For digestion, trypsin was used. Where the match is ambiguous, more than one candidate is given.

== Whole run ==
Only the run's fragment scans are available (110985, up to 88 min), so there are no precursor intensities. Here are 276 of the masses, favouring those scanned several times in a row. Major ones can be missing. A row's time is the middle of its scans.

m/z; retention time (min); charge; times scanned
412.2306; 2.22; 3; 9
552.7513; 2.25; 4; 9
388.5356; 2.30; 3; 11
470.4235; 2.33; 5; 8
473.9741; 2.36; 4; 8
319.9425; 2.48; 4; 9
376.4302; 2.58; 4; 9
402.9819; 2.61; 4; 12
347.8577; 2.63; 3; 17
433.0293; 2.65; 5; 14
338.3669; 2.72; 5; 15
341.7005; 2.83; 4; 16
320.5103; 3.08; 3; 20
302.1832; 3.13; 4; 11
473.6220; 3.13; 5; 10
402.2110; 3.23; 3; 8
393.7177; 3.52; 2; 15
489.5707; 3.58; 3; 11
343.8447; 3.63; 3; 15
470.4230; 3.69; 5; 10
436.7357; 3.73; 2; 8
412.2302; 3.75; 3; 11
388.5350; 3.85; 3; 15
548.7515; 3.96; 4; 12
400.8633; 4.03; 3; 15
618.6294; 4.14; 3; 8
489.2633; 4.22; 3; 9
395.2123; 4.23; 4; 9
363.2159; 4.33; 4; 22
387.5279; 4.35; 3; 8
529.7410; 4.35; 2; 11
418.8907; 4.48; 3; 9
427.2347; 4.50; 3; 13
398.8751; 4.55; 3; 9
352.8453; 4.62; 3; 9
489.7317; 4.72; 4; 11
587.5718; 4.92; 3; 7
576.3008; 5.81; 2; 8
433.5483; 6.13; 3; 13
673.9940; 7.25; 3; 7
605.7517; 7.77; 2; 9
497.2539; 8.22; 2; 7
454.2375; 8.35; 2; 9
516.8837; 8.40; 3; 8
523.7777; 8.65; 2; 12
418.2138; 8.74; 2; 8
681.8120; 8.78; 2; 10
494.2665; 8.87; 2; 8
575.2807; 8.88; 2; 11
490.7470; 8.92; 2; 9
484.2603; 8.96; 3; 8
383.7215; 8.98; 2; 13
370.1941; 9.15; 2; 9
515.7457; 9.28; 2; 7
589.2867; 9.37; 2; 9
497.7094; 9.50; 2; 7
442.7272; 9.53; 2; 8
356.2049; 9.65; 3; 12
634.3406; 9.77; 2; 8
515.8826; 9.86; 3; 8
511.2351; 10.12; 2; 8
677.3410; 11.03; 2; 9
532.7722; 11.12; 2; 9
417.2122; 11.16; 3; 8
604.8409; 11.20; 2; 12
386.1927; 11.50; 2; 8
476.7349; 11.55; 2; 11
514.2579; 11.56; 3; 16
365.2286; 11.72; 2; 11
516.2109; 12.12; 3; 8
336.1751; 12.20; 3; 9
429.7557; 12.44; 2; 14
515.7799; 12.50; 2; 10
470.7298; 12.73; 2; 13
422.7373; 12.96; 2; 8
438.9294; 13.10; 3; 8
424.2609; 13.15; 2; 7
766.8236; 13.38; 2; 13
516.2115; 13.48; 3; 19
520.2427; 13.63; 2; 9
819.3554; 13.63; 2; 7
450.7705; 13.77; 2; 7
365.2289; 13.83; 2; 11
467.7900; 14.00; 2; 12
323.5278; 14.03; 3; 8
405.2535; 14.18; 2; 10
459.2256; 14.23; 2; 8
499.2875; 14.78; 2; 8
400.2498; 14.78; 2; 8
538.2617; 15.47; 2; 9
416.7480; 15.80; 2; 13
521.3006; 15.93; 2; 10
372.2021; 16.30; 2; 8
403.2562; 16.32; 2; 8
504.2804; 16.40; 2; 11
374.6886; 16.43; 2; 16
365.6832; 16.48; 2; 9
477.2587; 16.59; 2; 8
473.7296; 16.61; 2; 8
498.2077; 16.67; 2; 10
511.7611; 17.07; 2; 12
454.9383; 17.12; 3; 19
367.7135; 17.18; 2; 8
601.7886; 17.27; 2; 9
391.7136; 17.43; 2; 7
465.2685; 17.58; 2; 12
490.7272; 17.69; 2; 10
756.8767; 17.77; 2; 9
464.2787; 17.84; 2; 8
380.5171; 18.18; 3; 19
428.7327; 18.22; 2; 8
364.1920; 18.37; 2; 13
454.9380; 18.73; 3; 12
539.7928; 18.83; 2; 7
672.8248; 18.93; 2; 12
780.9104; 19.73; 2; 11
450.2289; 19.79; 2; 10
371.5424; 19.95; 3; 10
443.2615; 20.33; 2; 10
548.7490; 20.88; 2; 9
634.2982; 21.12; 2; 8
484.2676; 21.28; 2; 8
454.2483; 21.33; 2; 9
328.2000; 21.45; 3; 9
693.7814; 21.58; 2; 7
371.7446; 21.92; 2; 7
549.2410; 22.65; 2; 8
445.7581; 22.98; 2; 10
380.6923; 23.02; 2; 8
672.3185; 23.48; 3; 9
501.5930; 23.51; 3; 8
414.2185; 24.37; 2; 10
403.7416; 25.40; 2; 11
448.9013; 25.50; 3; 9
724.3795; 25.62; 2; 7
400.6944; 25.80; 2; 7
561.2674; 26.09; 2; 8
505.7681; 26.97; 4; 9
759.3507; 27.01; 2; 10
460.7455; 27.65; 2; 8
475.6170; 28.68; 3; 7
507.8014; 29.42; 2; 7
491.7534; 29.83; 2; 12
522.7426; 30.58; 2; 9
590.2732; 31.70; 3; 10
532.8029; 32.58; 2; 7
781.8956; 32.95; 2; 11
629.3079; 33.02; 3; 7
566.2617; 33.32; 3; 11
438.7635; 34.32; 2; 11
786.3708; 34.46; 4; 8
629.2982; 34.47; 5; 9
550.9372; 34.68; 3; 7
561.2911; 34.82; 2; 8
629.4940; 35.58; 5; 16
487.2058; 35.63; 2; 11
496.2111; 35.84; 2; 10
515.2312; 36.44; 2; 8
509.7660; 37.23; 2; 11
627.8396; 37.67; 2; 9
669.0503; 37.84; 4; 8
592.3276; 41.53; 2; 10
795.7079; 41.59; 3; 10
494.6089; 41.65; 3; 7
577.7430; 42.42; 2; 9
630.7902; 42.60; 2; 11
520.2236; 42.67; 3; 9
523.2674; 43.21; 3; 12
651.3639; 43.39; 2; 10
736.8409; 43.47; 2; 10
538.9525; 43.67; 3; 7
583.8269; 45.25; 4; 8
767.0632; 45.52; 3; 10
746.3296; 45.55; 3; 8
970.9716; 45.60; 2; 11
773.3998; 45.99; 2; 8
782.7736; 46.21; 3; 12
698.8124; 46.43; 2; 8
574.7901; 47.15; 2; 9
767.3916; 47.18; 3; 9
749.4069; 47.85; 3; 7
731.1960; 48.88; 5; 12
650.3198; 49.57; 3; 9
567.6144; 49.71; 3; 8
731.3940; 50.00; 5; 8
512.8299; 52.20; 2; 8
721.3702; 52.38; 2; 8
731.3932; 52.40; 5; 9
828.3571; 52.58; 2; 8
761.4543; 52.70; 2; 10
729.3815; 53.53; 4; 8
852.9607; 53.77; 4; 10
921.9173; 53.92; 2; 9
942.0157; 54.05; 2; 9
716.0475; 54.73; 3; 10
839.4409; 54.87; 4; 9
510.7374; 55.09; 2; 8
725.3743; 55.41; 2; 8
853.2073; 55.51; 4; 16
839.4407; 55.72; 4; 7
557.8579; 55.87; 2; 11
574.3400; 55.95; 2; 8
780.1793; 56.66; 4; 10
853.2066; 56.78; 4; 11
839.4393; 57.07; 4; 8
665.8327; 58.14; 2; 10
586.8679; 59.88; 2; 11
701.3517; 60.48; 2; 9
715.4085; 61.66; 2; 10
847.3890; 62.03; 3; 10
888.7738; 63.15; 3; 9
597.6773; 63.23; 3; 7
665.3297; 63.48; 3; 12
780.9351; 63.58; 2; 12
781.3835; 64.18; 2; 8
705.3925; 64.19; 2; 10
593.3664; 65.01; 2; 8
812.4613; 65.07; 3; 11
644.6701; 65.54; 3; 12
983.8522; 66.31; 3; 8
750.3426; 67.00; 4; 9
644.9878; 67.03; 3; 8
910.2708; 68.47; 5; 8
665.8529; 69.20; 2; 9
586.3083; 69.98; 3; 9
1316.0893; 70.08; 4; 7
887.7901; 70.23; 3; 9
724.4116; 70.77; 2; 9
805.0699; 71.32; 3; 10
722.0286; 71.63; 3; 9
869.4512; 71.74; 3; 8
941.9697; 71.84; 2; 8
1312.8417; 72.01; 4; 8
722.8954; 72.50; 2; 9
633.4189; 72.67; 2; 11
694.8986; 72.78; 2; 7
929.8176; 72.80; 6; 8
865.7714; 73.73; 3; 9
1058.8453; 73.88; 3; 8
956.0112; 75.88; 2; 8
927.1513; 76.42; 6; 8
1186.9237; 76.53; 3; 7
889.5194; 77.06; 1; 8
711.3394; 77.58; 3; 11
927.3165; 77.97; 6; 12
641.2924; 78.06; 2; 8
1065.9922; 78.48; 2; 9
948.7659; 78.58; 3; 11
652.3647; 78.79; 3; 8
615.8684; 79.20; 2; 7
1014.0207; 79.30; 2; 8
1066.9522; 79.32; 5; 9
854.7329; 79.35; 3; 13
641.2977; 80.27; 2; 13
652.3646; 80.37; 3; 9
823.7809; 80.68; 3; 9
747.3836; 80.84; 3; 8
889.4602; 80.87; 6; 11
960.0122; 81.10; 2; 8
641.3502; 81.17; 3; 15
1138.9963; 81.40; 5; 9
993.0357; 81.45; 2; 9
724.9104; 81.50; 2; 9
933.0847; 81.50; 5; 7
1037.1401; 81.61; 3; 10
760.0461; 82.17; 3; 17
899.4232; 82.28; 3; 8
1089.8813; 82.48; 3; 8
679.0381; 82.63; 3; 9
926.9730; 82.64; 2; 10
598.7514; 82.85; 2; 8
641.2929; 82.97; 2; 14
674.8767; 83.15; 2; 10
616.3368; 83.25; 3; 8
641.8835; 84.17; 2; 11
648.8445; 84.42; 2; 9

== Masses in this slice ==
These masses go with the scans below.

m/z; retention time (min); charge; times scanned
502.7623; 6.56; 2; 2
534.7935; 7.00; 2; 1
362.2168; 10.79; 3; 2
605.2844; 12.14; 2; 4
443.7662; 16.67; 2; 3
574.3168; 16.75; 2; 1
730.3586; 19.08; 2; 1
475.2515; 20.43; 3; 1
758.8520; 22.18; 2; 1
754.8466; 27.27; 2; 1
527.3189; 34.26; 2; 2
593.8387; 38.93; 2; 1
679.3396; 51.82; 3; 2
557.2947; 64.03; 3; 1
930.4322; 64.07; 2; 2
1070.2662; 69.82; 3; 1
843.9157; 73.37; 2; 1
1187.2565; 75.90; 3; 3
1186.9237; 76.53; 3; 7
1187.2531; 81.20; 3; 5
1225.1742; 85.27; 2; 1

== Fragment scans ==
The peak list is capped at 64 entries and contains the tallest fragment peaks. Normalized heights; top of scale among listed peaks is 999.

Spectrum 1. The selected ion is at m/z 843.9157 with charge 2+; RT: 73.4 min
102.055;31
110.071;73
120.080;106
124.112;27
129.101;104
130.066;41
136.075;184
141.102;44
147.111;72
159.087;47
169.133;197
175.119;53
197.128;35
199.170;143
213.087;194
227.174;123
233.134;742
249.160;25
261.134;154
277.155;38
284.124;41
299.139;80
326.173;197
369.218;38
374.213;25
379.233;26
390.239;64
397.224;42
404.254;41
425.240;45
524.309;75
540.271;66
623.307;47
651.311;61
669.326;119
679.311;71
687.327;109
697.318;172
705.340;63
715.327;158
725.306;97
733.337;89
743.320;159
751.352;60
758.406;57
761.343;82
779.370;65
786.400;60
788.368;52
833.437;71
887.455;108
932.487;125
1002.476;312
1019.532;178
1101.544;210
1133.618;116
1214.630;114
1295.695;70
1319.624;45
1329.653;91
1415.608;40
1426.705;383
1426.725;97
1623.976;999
Putative peptide: M[+15.9949]LPDLVDTFDTYIK
Confidence: 0.99
Peak labels:
| m/z | ion |
|---|---|
| 120.080 | imm(F) |
| 129.101 | y1-H2O+ |
| 136.075 | imm(Y) |
| 147.111 | y1+ |
| 197.128 | b2-CH4SO+ |
| 233.134 | a2+ |
| 326.173 | int. LPD |
| 425.240 | int. PDLV |
| 524.309 | y4+ |
| 705.340 | y12-NH3++ |
| 786.400 | y6+ |
| 887.455 | y7+ |
| 1002.476 | y8+ |
| 1101.544 | y9+ |
| 1214.630 | y10+ |
| 1329.653 | y11+ |
| 1426.705 | y12+ |

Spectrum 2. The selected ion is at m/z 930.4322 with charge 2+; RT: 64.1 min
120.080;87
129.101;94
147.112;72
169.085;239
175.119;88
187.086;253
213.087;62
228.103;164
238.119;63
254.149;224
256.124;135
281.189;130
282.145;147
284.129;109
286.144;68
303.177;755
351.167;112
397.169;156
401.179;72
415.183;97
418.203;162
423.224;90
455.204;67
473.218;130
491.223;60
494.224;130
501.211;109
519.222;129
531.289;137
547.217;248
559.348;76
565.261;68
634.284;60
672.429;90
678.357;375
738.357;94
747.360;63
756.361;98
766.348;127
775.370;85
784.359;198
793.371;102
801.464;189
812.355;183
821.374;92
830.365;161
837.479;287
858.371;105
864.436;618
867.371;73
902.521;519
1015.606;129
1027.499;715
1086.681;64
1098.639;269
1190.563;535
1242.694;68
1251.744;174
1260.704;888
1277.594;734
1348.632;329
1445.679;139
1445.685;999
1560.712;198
Putative peptide: EGIDPASYYWFIDQR
Confidence: 0.99
Peak labels:
| m/z | ion |
|---|---|
| 120.080 | imm(F) |
| 175.119 | y1+ |
| 213.087 | int. DP |
| 282.145 | b3-H2O+ |
| 303.177 | y2+ |
| 397.169 | b4-H2O+ |
| 401.179 | y3-NH3+ |
| 415.183 | b4+ |
| 418.203 | y3+ |
| 494.224 | b5-H2O+ |
| 531.289 | y4+ |
| 565.261 | b6-H2O+ |
| 678.357 | y5+ |
| 864.436 | y6+ |
| 1027.499 | y7+ |
| 1190.563 | y8+ |
| 1277.594 | y9+ |
| 1348.632 | y10+ |
| 1445.685 | y11+ |
| 1560.712 | y12+ |

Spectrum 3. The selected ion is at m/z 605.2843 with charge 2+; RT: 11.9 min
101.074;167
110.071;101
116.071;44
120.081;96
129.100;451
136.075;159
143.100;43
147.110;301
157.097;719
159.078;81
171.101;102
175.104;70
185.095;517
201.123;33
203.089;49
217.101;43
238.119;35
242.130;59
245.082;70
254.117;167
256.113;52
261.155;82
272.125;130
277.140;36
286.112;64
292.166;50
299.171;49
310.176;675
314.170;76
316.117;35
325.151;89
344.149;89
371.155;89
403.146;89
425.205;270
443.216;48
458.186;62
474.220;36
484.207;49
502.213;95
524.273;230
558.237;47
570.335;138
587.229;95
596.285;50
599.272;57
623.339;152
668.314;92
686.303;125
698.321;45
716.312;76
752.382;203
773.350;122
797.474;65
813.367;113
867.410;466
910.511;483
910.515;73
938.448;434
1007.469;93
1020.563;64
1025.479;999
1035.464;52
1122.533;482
Putative peptide: SPSADEVVDYK
Confidence: 0.99
Peak labels:
| m/z | ion |
|---|---|
| 136.075 | imm(Y) |
| 147.110 | y1+ |
| 157.097 | a2+ |
| 159.078 | int. SA |
| 185.095 | b2+ |
| 254.117 | b3-H2O+ |
| 272.125 | b3+ |
| 292.166 | y2-H2O+ |
| 310.176 | y2+ |
| 314.170 | int. VVD |
| 316.117 | int. ADE |
| 325.151 | b4-H2O+ |
| 344.149 | int. DEV |
| 371.155 | int. PSAD |
| 403.146 | int. SADE |
| 425.205 | y3+ |
| 443.216 | int. DEVV |
| 458.186 | b5+ |
| 524.273 | y4+ |
| 587.229 | b6+ |
| 596.285 | prec-H2O++ |
| 599.272 | int. PSADEV |
| 623.339 | y5+ |
| 686.303 | b7+ |
| 752.382 | y6+ |
| 867.410 | y7+ |
| 938.448 | y8+ |
| 1007.469 | y9-H2O+ |
| 1025.479 | y9+ |
| 1122.533 | y10+ |

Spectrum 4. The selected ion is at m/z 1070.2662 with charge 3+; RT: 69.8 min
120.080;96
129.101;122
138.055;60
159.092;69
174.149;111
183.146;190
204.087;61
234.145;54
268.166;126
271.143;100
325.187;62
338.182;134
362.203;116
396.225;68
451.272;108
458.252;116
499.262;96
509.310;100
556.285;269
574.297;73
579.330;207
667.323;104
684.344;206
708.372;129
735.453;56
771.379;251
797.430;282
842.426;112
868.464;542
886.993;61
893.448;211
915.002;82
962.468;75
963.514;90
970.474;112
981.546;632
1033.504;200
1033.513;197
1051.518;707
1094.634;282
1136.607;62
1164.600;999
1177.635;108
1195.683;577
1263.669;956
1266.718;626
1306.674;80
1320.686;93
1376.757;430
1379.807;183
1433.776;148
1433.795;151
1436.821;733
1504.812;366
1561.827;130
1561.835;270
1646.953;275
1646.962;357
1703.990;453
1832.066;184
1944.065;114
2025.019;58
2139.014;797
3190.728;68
Putative peptide: ISHLQEGQSALVLGAGPIGLATILALQGHGASK with an M+1 precursor
Confidence: 0.99
Peak labels:
| m/z | ion |
|---|---|
| 129.101 | y1-H2O+ |
| 234.145 | y2+ |
| 268.166 | int. GPI |
| 325.187 | int. GPIG |
| 338.182 | b3+ |
| 362.203 | y4+ |
| 451.272 | b4+ |
| 499.262 | y5+ |
| 556.285 | y6+ |
| 574.297 | b11-NH3++ |
| 579.330 | b5+ |
| 667.323 | y7-NH3+ |
| 684.344 | y7+ |
| 708.372 | b6+ |
| 797.430 | y8+ |
| 868.464 | y9+ |
| 893.448 | b8+ |
| 915.002 | b19++ |
| 962.468 | b9-H2O+ |
| 981.546 | y10+ |
| 1033.504 | b10-H2O+ |
| 1051.518 | b10+ |
| 1094.634 | y11+ |
| 1136.607 | a11+ |
| 1164.600 | b11+ |
| 1195.683 | y12+ |
| 1263.669 | b12+ |
| 1266.718 | y13+ |
| 1376.757 | b13+ |
| 1379.807 | y14+ |
| 1433.776 | b14+ |
| 1436.821 | y15+ |
| 1504.812 | b15+ |
| 1561.835 | b16+ |
| 1646.962 | y17+ |
| 1703.990 | y18+ |

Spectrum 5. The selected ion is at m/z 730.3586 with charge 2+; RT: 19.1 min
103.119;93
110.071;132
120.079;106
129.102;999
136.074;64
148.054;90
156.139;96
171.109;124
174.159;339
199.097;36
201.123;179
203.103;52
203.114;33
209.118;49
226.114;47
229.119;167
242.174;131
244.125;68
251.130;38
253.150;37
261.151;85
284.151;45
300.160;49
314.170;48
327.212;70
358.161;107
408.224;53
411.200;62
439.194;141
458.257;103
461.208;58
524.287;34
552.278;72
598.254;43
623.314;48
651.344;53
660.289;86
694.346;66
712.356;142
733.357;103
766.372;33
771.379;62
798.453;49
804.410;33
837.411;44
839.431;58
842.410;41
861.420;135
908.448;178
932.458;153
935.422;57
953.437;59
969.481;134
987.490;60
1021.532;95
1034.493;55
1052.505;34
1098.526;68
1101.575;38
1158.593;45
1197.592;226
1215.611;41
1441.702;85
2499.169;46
Putative peptide: TEAHIAADGSVFNK
Confidence: 0.99
Peak labels:
| m/z | ion |
|---|---|
| 110.071 | imm(H) |
| 120.079 | imm(F) |
| 129.102 | y1-H2O+ |
| 203.103 | a2+ |
| 408.224 | y3+ |
| 411.200 | a4+ |
| 439.194 | b4+ |
| 524.287 | a5+ |
| 552.278 | b5+ |
| 623.314 | b6+ |
| 651.344 | y6+ |
| 694.346 | b7+ |
| 766.372 | y7+ |
| 837.411 | y8+ |
| 908.448 | y9+ |
| 935.422 | b10-H2O+ |
| 953.437 | b10+ |
| 1021.532 | y10+ |
| 1034.493 | b11-H2O+ |
| 1052.505 | b11+ |
| 1158.593 | y11+ |

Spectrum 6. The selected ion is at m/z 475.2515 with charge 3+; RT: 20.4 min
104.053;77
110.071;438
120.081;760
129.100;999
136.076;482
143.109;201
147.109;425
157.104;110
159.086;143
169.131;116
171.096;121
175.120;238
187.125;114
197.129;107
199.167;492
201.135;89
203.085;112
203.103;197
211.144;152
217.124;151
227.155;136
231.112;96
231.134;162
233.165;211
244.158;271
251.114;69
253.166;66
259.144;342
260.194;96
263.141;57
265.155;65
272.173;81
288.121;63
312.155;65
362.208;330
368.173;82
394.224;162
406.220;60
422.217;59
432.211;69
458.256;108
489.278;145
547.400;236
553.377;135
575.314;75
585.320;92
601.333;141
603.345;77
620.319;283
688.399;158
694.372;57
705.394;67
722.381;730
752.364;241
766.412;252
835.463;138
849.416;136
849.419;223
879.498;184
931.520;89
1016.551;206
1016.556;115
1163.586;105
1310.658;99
Putative peptide: LFM[+15.9949]HIYQTNLK
Confidence: 0.95
Peak labels:
| m/z | ion |
|---|---|
| 104.053 | imm(M) |
| 110.071 | imm(H) |
| 120.081 | imm(F) |
| 129.100 | y1-H2O+ |
| 136.076 | imm(Y) |
| 233.165 | a2+ |
| 260.194 | y2+ |
| 458.256 | y4-NH3+ |
| 603.345 | y5+ |
| 766.412 | y6+ |
| 879.498 | y7+ |
| 1016.551 | y8+ |
| 1163.586 | y9+ |
| 1310.658 | y10+ |

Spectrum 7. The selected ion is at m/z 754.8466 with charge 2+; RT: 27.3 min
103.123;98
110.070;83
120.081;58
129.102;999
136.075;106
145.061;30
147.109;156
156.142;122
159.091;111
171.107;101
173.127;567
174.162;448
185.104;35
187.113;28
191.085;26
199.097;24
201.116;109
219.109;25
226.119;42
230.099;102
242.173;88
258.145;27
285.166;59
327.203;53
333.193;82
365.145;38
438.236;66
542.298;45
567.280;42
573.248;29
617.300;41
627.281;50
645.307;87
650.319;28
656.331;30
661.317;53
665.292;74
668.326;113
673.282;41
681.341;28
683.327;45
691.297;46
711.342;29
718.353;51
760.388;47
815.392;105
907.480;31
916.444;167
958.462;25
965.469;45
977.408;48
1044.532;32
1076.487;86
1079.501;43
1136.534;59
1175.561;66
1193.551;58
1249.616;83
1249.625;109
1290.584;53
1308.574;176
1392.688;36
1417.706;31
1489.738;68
Putative peptide: SLDGGYTFTEYQK
Confidence: 0.99
Peak labels:
| m/z | ion |
|---|---|
| 120.081 | imm(F) |
| 129.102 | y1-H2O+ |
| 136.075 | imm(Y) |
| 173.127 | a2+ |
| 258.145 | y2-NH3+ |
| 438.236 | y3+ |
| 567.280 | y4+ |
| 650.319 | y5-H2O+ |
| 668.326 | y5+ |
| 711.342 | y12++ |
| 815.392 | y6+ |
| 916.444 | y7+ |
| 1079.501 | y8+ |
| 1136.534 | y9+ |
| 1193.551 | y10+ |
| 1290.584 | y11-H2O+ |
| 1308.574 | y11+ |

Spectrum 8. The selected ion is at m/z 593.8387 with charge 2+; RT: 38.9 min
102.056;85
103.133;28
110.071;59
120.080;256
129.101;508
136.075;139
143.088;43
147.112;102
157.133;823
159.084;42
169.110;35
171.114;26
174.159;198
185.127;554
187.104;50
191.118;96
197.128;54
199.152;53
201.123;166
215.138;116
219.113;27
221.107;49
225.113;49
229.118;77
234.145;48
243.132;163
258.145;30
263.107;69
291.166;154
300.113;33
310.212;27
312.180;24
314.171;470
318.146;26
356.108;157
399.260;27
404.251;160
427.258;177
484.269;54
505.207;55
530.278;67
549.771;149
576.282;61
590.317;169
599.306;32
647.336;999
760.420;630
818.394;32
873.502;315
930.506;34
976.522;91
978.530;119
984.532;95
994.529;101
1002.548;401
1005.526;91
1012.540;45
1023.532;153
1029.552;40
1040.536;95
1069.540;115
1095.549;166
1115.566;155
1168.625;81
Putative peptide: AIELIGGELGSK
Confidence: 0.99
Peak labels:
| m/z | ion |
|---|---|
| 102.056 | imm(E) |
| 129.101 | y1-H2O+ |
| 147.112 | y1+ |
| 157.133 | a2+ |
| 171.114 | int. IG |
| 185.127 | b2+ |
| 215.138 | int. IE-CO |
| 234.145 | y2+ |
| 243.132 | int. IE |
| 258.145 | int. LGS |
| 291.166 | y3+ |
| 314.171 | b3+ |
| 399.260 | a4+ |
| 404.251 | y4+ |
| 427.258 | b4+ |
| 590.317 | y6+ |
| 647.336 | y7+ |
| 760.420 | y8+ |
| 873.502 | y9+ |
| 984.532 | y10-H2O+ |
| 1002.548 | y10+ |

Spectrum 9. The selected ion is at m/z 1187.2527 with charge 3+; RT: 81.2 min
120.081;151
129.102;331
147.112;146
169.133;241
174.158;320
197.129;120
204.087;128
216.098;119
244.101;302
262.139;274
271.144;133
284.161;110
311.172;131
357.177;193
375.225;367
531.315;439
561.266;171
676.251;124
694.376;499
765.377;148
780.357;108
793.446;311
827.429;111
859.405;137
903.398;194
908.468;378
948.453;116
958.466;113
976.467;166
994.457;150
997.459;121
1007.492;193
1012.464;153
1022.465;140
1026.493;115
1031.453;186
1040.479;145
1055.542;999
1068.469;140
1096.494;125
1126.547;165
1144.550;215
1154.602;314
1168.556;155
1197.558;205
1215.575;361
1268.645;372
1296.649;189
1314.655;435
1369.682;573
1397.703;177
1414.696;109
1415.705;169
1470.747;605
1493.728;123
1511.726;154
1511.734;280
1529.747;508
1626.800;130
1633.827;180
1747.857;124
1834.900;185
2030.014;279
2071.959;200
Putative peptide: ENLFFN[+0.9840]HQLAVTNPVSNYTTNVFDVYGVIDK
Confidence: 0.85
Not ruled out: EN[+0.9840]LFFNHQLAVTNPVSNYTTNVFDVYGVIDK (0.05)
Peak labels for the leading candidate:
| m/z | ion |
|---|---|
| 120.081 | imm(F) |
| 129.102 | y1-H2O+ |
| 147.112 | y1+ |
| 169.133 | int. PV-CO |
| 197.129 | int. PV |
| 216.098 | a2+ |
| 262.139 | y2+ |
| 284.161 | int. PVS |
| 311.172 | int. NPV |
| 357.177 | b3+ |
| 375.225 | y3+ |
| 531.315 | y5+ |
| 561.266 | int. PVSNY |
| 694.376 | y6+ |
| 765.377 | b13++ |
| 793.446 | y7+ |
| 903.398 | b7+ |
| 908.468 | y8+ |
| 958.466 | y17-H2O++ |
| 1007.492 | y18-NH3++ |
| 1031.453 | b8+ |
| 1055.542 | y9+ |
| 1126.547 | b9-H2O+ |
| 1144.550 | b9+ |
| 1154.602 | y10+ |
| 1197.558 | b10-H2O+ |
| 1215.575 | b10+ |
| 1268.645 | y11+ |
| 1296.649 | b11-H2O+ |
| 1314.655 | b11+ |
| 1369.682 | y12+ |
| 1397.703 | y25++ |
| 1415.705 | b12+ |
| 1470.747 | y13+ |
| 1511.726 | b13-H2O+ |
| 1529.747 | b13+ |
| 1626.800 | b14+ |
| 1633.827 | y14+ |
| 1747.857 | y15+ |
| 1834.900 | y16+ |
| 2071.959 | b18-H2O+ |

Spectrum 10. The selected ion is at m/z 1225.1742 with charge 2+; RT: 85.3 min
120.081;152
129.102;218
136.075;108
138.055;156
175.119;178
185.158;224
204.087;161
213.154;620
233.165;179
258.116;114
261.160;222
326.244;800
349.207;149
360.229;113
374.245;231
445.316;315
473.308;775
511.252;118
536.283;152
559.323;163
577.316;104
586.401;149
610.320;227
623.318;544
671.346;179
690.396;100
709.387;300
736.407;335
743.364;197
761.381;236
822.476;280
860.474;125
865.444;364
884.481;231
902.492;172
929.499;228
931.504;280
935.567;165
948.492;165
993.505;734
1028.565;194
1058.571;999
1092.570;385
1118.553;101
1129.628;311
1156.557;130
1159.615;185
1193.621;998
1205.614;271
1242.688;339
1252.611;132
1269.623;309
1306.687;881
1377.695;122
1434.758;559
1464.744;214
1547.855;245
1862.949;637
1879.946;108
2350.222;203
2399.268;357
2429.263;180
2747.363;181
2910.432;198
Putative peptide: VILFIGDGSLQLTVQEISTM[+15.9949]IR
Confidence: 0.99
Peak labels:
| m/z | ion |
|---|---|
| 120.081 | imm(F) |
| 175.119 | y1+ |
| 233.165 | int. LF-CO |
| 261.160 | int. LF |
| 326.244 | b3+ |
| 374.245 | int. ILF |
| 445.316 | a4+ |
| 473.308 | b4+ |
| 536.283 | y4+ |
| 559.323 | y5-CH4SO+ |
| 586.401 | b5+ |
| 623.318 | y5+ |
| 736.407 | y6+ |
| 865.444 | y7+ |
| 884.481 | b9-H2O+ |
| 902.492 | b9+ |
| 929.499 | y8-CH4SO+ |
| 993.505 | y8+ |
| 1092.570 | y9+ |
| 1129.628 | y10-CH4SO+ |
| 1193.621 | y10+ |
| 1306.687 | y11+ |
| 1434.758 | y12+ |
| 1547.855 | y13+ |
| 2350.222 | y21+ |

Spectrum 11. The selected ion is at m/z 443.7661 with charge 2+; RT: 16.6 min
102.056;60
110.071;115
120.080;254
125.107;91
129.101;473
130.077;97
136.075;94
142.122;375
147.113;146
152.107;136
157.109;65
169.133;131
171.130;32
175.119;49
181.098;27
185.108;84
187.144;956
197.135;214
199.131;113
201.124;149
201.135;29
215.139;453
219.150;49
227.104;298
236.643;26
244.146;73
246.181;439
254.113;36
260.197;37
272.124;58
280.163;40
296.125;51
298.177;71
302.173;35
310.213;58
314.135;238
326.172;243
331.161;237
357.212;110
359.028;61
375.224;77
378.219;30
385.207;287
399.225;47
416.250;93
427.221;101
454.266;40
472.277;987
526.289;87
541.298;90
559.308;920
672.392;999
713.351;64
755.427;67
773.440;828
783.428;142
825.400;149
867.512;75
Putative peptide: LTISPEVK
Confidence: 0.99
Peak labels:
| m/z | ion |
|---|---|
| 102.056 | imm(E) |
| 129.101 | y1-H2O+ |
| 147.113 | y1+ |
| 187.144 | a2+ |
| 201.124 | int. IS |
| 215.139 | b2+ |
| 227.104 | int. PE |
| 236.643 | y4++ |
| 246.181 | y2+ |
| 280.163 | int. ISP-H2O |
| 296.125 | int. SPE-H2O |
| 298.177 | int. ISP |
| 302.173 | int. TIS |
| 310.213 | b3-H2O+ |
| 314.135 | int. SPE |
| 326.172 | int. PEV |
| 357.212 | y3-H2O+ |
| 375.224 | y3+ |
| 378.219 | y7-H2O++ |
| 399.225 | int. TISP |
| 427.221 | int. ISPE |
| 454.266 | y4-H2O+ |
| 472.277 | y4+ |
| 541.298 | y5-H2O+ |
| 559.308 | y5+ |
| 672.392 | y6+ |
| 755.427 | y7-H2O+ |
| 773.440 | y7+ |

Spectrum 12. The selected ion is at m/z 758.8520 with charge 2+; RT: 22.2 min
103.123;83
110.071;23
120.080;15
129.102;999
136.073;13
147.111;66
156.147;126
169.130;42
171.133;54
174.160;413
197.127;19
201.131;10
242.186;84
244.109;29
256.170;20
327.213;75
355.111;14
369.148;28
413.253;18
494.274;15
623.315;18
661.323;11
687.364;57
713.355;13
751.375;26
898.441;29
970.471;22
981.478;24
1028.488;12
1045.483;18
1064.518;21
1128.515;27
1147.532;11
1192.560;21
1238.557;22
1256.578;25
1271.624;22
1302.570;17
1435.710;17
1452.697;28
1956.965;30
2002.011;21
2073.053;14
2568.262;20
Putative peptide: unidentified

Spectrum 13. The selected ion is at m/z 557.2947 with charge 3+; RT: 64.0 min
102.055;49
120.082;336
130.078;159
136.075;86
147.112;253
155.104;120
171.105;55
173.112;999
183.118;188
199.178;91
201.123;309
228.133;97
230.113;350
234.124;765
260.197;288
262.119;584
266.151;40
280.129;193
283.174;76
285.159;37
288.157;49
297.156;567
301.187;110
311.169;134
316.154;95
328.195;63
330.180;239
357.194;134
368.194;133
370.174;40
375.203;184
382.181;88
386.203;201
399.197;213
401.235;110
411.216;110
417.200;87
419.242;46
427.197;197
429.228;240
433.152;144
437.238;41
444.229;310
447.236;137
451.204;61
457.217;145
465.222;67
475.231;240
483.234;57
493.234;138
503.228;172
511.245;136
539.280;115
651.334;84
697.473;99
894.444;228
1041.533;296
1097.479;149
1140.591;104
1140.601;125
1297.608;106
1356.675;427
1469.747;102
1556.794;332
Putative peptide: ISISEVFDKFEDIK
Confidence: 0.99
Peak labels:
| m/z | ion |
|---|---|
| 102.055 | imm(E) |
| 120.082 | imm(F) |
| 147.112 | y1+ |
| 201.123 | b2+ |
| 260.197 | y2+ |
| 288.157 | int. SIS |
| 401.235 | b4+ |
| 417.200 | int. SISE |
| 651.334 | y5+ |
| 894.444 | y7+ |
| 1041.533 | y8+ |
| 1140.591 | y9+ |
| 1356.675 | y11+ |
| 1469.747 | y12+ |
| 1556.794 | y13+ |

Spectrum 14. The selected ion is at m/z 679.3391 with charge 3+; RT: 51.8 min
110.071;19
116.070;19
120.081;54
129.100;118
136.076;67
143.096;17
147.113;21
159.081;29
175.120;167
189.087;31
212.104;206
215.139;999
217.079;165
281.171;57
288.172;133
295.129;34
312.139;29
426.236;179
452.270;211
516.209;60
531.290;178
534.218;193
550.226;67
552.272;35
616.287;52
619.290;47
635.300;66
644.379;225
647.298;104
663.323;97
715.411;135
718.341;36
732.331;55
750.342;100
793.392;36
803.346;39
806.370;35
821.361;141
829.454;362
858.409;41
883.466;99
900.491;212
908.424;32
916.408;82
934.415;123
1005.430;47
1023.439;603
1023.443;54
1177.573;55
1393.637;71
Putative peptide: YRDDLSASDLANAINEIR
Confidence: 0.99
Peak labels:
| m/z | ion |
|---|---|
| 136.076 | imm(Y) |
| 175.120 | y1+ |
| 531.290 | y4+ |
| 550.226 | b4+ |
| 644.379 | y5+ |
| 715.411 | y6+ |
| 732.331 | b6-H2O+ |
| 750.342 | b6+ |
| 829.454 | y7+ |
| 883.466 | y8-NH3+ |
| 900.491 | y8+ |
| 1005.430 | b9-H2O+ |
| 1023.439 | b9+ |

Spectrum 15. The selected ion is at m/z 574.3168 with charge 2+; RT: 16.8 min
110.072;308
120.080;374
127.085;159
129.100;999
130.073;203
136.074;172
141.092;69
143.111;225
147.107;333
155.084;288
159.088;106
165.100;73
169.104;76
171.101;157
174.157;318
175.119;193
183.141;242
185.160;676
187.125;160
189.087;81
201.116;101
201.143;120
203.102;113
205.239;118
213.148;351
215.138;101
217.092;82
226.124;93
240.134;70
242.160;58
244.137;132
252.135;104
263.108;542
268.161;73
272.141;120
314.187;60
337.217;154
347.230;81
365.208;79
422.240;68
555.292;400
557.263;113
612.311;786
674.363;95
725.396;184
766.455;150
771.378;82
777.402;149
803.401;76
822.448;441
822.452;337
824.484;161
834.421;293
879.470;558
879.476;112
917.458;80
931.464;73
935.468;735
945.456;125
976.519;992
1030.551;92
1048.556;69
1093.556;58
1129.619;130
Putative peptide: GPIGPIGPPGER with an M+1 precursor
Confidence: 0.99
Peak labels:
| m/z | ion |
|---|---|
| 127.085 | a2+ |
| 155.084 | b2+ |
| 175.119 | y1+ |
| 252.135 | int. GPP |
| 422.240 | b5+ |
| 555.292 | y5+ |
| 612.311 | y6+ |
| 725.396 | y7+ |
| 822.448 | y8+ |
| 879.470 | y9+ |

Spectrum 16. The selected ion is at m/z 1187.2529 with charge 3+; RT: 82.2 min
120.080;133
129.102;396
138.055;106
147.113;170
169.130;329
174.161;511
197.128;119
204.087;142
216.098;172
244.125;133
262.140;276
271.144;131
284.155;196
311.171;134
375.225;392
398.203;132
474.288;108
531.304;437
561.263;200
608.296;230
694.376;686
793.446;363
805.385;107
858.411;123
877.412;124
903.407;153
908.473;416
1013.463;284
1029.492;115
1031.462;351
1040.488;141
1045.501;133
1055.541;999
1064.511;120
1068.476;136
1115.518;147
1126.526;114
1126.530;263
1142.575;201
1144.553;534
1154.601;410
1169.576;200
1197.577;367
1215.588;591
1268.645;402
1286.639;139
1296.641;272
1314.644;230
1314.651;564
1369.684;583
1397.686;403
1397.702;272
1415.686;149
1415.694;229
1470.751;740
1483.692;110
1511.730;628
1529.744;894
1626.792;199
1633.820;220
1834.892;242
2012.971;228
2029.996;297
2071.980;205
Same precursor as scan 9. A modification may sit on another residue here, which would move the fragments between the two sites. The peaks in common include that scan's y9+, y10+, y11+, y12+, y13+, y14+, y16+ and y25++.
Putative peptide: EN[+0.9840]LFFNHQLAVTNPVSNYTTNVFDVYGVIDK
Confidence: 0.70
Not ruled out: ENLFFN[+0.9840]HQLAVTNPVSNYTTNVFDVYGVIDK (0.25)
Peak labels for the leading candidate:
| m/z | ion |
|---|---|
| 120.080 | imm(F) |
| 129.102 | y1-H2O+ |
| 147.113 | y1+ |
| 197.128 | int. PV |
| 216.098 | int. TN |
| 244.125 | y2-H2O+ |
| 262.140 | y2+ |
| 311.171 | int. NPV |
| 375.225 | y3+ |
| 398.203 | int. NPVS |
| 474.288 | y4+ |
| 531.304 | y5+ |
| 608.296 | b10++ |
| 694.376 | y6+ |
| 793.446 | y7+ |
| 805.385 | b14-NH3++ |
| 903.407 | b7+ |
| 908.473 | y8+ |
| 1013.463 | b8-H2O+ |
| 1031.462 | b8+ |
| 1045.501 | b18++ |
| 1055.541 | y9+ |
| 1064.511 | y19-NH3++ |
| 1126.530 | b9-H2O+ |
| 1144.553 | b9+ |
| 1154.601 | y10+ |
| 1197.577 | b10-H2O+ |
| 1215.588 | b10+ |
| 1268.645 | y11+ |
| 1296.641 | b11-H2O+ |
| 1314.651 | b11+ |
| 1369.684 | y12+ |
| 1397.686 | b12-H2O+ |
| 1397.702 | y25++ |
| 1415.694 | b12+ |
| 1470.751 | y13+ |
| 1511.730 | b13-H2O+ |
| 1529.744 | b13+ |
| 1626.792 | b14+ |
| 1633.820 | y14+ |
| 1834.892 | y16+ |
| 2012.971 | y18-H2O+ |
| 2071.980 | b18-H2O+ |

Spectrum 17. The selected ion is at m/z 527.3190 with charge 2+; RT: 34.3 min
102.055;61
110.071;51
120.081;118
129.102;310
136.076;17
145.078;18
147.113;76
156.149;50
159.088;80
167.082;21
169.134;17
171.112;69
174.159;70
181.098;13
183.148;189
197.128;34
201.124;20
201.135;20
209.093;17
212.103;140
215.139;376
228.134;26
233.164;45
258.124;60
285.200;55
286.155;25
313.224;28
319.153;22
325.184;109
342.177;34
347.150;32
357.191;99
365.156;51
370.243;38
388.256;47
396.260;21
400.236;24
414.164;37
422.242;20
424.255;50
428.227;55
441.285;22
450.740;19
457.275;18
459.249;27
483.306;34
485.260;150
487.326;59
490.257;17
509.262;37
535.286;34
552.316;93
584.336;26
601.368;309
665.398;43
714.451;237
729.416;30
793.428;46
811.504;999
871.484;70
Putative peptide: LEPLNVQLK
Confidence: 0.99
Peak labels:
| m/z | ion |
|---|---|
| 102.055 | imm(E) |
| 129.102 | y1-H2O+ |
| 147.113 | y1+ |
| 215.139 | a2+ |
| 228.134 | int. LN |
| 342.177 | int. NVQ |
| 370.243 | y3-H2O+ |
| 388.256 | y3+ |
| 424.255 | int. PLNV |
| 487.326 | y4+ |
| 552.316 | int. PLNVQ |
| 584.336 | y5-NH3+ |
| 601.368 | y5+ |
| 665.398 | int. PLNVQL |
| 714.451 | y6+ |
| 811.504 | y7+ |

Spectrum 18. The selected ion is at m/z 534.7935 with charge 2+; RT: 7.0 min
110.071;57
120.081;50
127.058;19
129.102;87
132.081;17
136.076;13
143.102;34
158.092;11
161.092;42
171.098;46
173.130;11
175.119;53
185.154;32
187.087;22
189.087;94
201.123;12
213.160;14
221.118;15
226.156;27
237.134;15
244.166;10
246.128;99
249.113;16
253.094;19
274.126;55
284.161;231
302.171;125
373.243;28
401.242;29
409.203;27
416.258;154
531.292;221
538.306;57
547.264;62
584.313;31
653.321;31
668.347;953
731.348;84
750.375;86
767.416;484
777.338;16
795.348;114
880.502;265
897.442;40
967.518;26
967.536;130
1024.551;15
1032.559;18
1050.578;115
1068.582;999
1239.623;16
Putative peptide: TSLVHDGLAR
Confidence: 0.99
Peak labels:
| m/z | ion |
|---|---|
| 110.071 | imm(H) |
| 158.092 | y1-NH3+ |
| 161.092 | a2+ |
| 173.130 | int. SL-CO |
| 175.119 | y1+ |
| 189.087 | b2+ |
| 201.123 | int. SL |
| 213.160 | int. LV |
| 237.134 | int. VH |
| 253.094 | int. HD |
| 284.161 | b3-H2O+ |
| 302.171 | b3+ |
| 373.243 | a4+ |
| 401.242 | b4+ |
| 416.258 | y4+ |
| 531.292 | y5+ |
| 538.306 | b5+ |
| 653.321 | b6+ |
| 668.347 | y6+ |
| 767.416 | y7+ |
| 880.502 | y8+ |
| 967.536 | y9+ |
| 1068.582 | prec+ |

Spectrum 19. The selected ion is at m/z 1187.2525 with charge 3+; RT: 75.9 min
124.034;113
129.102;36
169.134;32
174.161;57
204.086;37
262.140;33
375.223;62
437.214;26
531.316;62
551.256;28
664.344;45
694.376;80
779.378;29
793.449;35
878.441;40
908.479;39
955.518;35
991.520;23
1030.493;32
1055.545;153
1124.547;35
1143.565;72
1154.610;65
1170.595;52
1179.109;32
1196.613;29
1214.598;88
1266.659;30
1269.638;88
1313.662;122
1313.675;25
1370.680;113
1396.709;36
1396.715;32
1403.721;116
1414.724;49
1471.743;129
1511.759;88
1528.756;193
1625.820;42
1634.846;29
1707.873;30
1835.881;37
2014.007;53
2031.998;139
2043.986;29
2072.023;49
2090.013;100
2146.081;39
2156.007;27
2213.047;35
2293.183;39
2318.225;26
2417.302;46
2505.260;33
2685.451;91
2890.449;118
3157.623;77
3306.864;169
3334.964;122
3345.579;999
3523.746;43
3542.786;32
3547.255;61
Same precursor as scan 9, but 5 min earlier. A modification may sit on another residue here, which would move the fragments between the two sites. Shared peaks include scan 9's y2+, y3+, y5+, y6+, y7+, y8+, y9+ and y10+.
Putative peptide: ENLFFNHQLAVTNPVSNYTTN[+0.9840]VFDVYGVIDK
Confidence: 0.99
Peak labels:
| m/z | ion |
|---|---|
| 129.102 | y1-H2O+ |
| 262.140 | y2+ |
| 375.223 | y3+ |
| 531.316 | y5+ |
| 694.376 | y6+ |
| 793.449 | y7+ |
| 908.479 | y8+ |
| 1030.493 | b8+ |
| 1055.545 | y9+ |
| 1143.565 | b9+ |
| 1154.610 | y10+ |
| 1214.598 | b10+ |
| 1269.638 | y11+ |
| 1313.662 | b11+ |
| 1370.680 | y12+ |
| 1396.709 | b12-H2O+ |
| 1414.724 | b12+ |
| 1471.743 | y13+ |
| 1528.756 | b13+ |
| 1625.820 | b14+ |
| 1707.873 | b15-NH3+ |
| 1835.881 | y16+ |
| 2014.007 | y18-H2O+ |
| 2031.998 | y18+ |
| 2072.023 | b18-NH3+ |

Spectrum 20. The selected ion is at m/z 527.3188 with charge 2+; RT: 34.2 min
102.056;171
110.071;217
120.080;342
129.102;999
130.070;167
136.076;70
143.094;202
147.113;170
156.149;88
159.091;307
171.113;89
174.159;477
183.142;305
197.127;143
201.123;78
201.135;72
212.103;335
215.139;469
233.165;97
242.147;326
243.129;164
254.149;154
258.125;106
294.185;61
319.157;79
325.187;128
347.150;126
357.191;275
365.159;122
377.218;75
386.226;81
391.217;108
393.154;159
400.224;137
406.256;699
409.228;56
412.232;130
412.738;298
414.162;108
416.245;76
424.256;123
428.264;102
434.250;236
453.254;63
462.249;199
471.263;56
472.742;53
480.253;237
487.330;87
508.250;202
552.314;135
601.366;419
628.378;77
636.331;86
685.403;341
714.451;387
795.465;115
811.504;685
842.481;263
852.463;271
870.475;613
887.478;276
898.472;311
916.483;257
The same precursor as scan 17 and at about the same time. Shared peaks include that scan's y1+, y5+, y6+ and y7+.
Putative peptide: LEPLNVQLK
Confidence: 0.98
Peak labels:
| m/z | ion |
|---|---|
| 102.056 | imm(E) |
| 129.102 | y1-H2O+ |
| 147.113 | y1+ |
| 215.139 | a2+ |
| 325.187 | int. PLN |
| 406.256 | y7++ |
| 424.256 | int. PLNV |
| 552.314 | int. PLNVQ |
| 601.366 | y5+ |
| 714.451 | y6+ |
| 811.504 | y7+ |

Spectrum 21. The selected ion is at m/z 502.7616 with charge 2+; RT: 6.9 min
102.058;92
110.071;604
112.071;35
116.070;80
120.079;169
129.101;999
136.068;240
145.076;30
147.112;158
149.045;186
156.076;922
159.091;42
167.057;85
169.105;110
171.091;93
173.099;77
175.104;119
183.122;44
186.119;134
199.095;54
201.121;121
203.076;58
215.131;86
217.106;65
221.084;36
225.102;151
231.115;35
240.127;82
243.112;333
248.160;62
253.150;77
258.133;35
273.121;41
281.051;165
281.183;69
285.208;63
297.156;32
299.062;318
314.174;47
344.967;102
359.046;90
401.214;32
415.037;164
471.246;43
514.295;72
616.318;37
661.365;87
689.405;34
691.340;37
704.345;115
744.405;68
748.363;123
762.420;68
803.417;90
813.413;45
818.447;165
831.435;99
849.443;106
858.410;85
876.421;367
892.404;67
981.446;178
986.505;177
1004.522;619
Putative peptide: KGAGSIFTSH
Confidence: 0.99
Peak labels:
| m/z | ion |
|---|---|
| 110.071 | imm(H) |
| 120.079 | imm(F) |
| 156.076 | y1+ |
| 243.112 | y2+ |
| 273.121 | int. GAGS |
| 297.156 | b4-NH3+ |
| 401.214 | b5+ |
| 514.295 | b6+ |
| 661.365 | b7+ |
| 691.340 | y6+ |
| 744.405 | b8-H2O+ |
| 748.363 | y7+ |
| 762.420 | b8+ |
| 831.435 | b9-H2O+ |
| 849.443 | b9+ |
| 858.410 | y9-H2O+ |
| 876.421 | y9+ |

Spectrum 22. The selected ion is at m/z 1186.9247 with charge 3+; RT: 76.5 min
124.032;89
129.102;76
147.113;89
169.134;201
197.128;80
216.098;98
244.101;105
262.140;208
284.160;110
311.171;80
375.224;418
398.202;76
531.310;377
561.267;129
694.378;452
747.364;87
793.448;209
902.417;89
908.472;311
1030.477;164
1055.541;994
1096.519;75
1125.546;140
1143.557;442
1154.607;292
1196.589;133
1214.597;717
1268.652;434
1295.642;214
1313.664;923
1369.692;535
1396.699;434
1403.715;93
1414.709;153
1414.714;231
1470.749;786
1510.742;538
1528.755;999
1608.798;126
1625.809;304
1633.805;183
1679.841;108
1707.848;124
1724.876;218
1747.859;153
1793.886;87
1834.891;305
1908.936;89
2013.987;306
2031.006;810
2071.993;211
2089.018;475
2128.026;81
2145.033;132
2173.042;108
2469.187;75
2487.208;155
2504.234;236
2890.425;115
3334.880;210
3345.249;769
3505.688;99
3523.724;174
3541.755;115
Against scan 19, this peptide measures about 0.98 Da lighter. The peaks in common include that scan's y2+, y3+, y5+, y6+, y7+, y8+, y9+ and y10+. Shifted by that mass: that scan's y11+ to 1268.652, y12+ to 1369.692, y13+ to 1470.749, y16+ to 1834.891, y18+ to 2031.006.
Putative peptide: ENLFFNHQLAVTNPVSNYTTNVFDVYGVIDK
Confidence: 0.99
Peak labels:
| m/z | ion |
|---|---|
| 129.102 | y1-H2O+ |
| 147.113 | y1+ |
| 169.134 | int. PV-CO |
| 197.128 | int. PV |
| 216.098 | a2+ |
| 262.140 | y2+ |
| 284.160 | int. PVS |
| 311.171 | int. NPV |
| 375.224 | y3+ |
| 398.202 | int. NPVS |
| 531.310 | y5+ |
| 561.267 | int. PVSNY |
| 694.378 | y6+ |
| 793.448 | y7+ |
| 902.417 | b7+ |
| 908.472 | y8+ |
| 1030.477 | b8+ |
| 1055.541 | y9+ |
| 1125.546 | b9-H2O+ |
| 1143.557 | b9+ |
| 1154.607 | y10+ |
| 1196.589 | b10-H2O+ |
| 1214.597 | b10+ |
| 1268.652 | y11+ |
| 1295.642 | b11-H2O+ |
| 1313.664 | b11+ |
| 1369.692 | y12+ |
| 1396.699 | b12-H2O+ |
| 1414.709 | b12+ |
| 1470.749 | y13+ |
| 1510.742 | b13-H2O+ |
| 1528.755 | b13+ |
| 1625.809 | b14+ |
| 1633.805 | y14+ |
| 1707.848 | b15-NH3+ |
| 1724.876 | b15+ |
| 1747.859 | y15+ |
| 1793.886 | b16-H2O+ |
| 1834.891 | y16+ |
| 1908.936 | b17-NH3+ |
| 2013.987 | y18-NH3+ |
| 2031.006 | y18+ |
| 2071.993 | b18-NH3+ |
| 2089.018 | b18+ |
| 2128.026 | y19-NH3+ |
| 2145.033 | y19+ |
| 2173.042 | b19-NH3+ |
| 2487.208 | b22-NH3+ |
| 2504.234 | b22+ |
| 2890.425 | y26-H2O+ |

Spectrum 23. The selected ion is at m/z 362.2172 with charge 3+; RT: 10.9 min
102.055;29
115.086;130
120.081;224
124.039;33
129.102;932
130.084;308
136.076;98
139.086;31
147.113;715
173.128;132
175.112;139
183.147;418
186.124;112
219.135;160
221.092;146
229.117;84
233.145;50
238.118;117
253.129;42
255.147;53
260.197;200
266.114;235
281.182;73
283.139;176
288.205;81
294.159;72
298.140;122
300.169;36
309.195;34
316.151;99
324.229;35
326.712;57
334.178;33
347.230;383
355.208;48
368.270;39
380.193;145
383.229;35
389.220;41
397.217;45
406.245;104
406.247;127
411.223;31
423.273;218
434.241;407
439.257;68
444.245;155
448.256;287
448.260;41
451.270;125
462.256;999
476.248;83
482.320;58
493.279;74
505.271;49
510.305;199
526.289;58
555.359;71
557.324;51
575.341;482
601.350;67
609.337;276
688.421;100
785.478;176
Putative peptide: NGKPILDSIK
Confidence: 0.99
Peak labels:
| m/z | ion |
|---|---|
| 129.102 | y1-H2O+ |
| 130.084 | y1-NH3+ |
| 147.113 | y1+ |
| 186.124 | int. GK |
| 229.117 | int. LD |
| 260.197 | y2+ |
| 283.139 | b3-NH3+ |
| 298.140 | int. LDS-H2O |
| 300.169 | b3+ |
| 316.151 | int. LDS |
| 324.229 | int. PIL |
| 347.230 | y3+ |
| 380.193 | b4-NH3+ |
| 397.217 | b4+ |
| 439.257 | int. PILD |
| 444.245 | y4-H2O+ |
| 462.256 | y4+ |
| 493.279 | b5-NH3+ |
| 510.305 | b5+ |
| 526.289 | int. PILDS |
| 557.324 | y5-H2O+ |
| 575.341 | y5+ |
| 688.421 | y6+ |
| 785.478 | y7+ |

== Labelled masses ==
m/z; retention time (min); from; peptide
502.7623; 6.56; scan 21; KGAGSIFTSH
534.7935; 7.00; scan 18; TSLVHDGLAR
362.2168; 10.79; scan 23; NGKPILDSIK
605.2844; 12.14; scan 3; SPSADEVVDYK
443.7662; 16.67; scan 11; LTISPEVK
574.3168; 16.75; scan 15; GPIGPIGPPGER with an M+1 precursor
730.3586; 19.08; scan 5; TEAHIAADGSVFNK
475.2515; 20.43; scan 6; LFM[+15.9949]HIYQTNLK
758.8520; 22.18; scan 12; unlabelled
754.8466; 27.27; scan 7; SLDGGYTFTEYQK
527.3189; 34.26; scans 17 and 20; LEPLNVQLK
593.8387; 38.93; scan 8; AIELIGGELGSK
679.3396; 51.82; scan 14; YRDDLSASDLANAINEIR
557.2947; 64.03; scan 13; ISISEVFDKFEDIK
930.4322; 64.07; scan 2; EGIDPASYYWFIDQR
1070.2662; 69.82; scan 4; ISHLQEGQSALVLGAGPIGLATILALQGHGASK with an M+1 precursor
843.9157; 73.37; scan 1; M[+15.9949]LPDLVDTFDTYIK
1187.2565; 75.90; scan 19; ENLFFNHQLAVTNPVSNYTTN[+0.9840]VFDVYGVIDK
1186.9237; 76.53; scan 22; ENLFFNHQLAVTNPVSNYTTNVFDVYGVIDK
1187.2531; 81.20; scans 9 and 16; ENLFFN[+0.9840]HQLAVTNPVSNYTTNVFDVYGVIDK (site uncertain)
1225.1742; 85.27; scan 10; VILFIGDGSLQLTVQEISTM[+15.9949]IR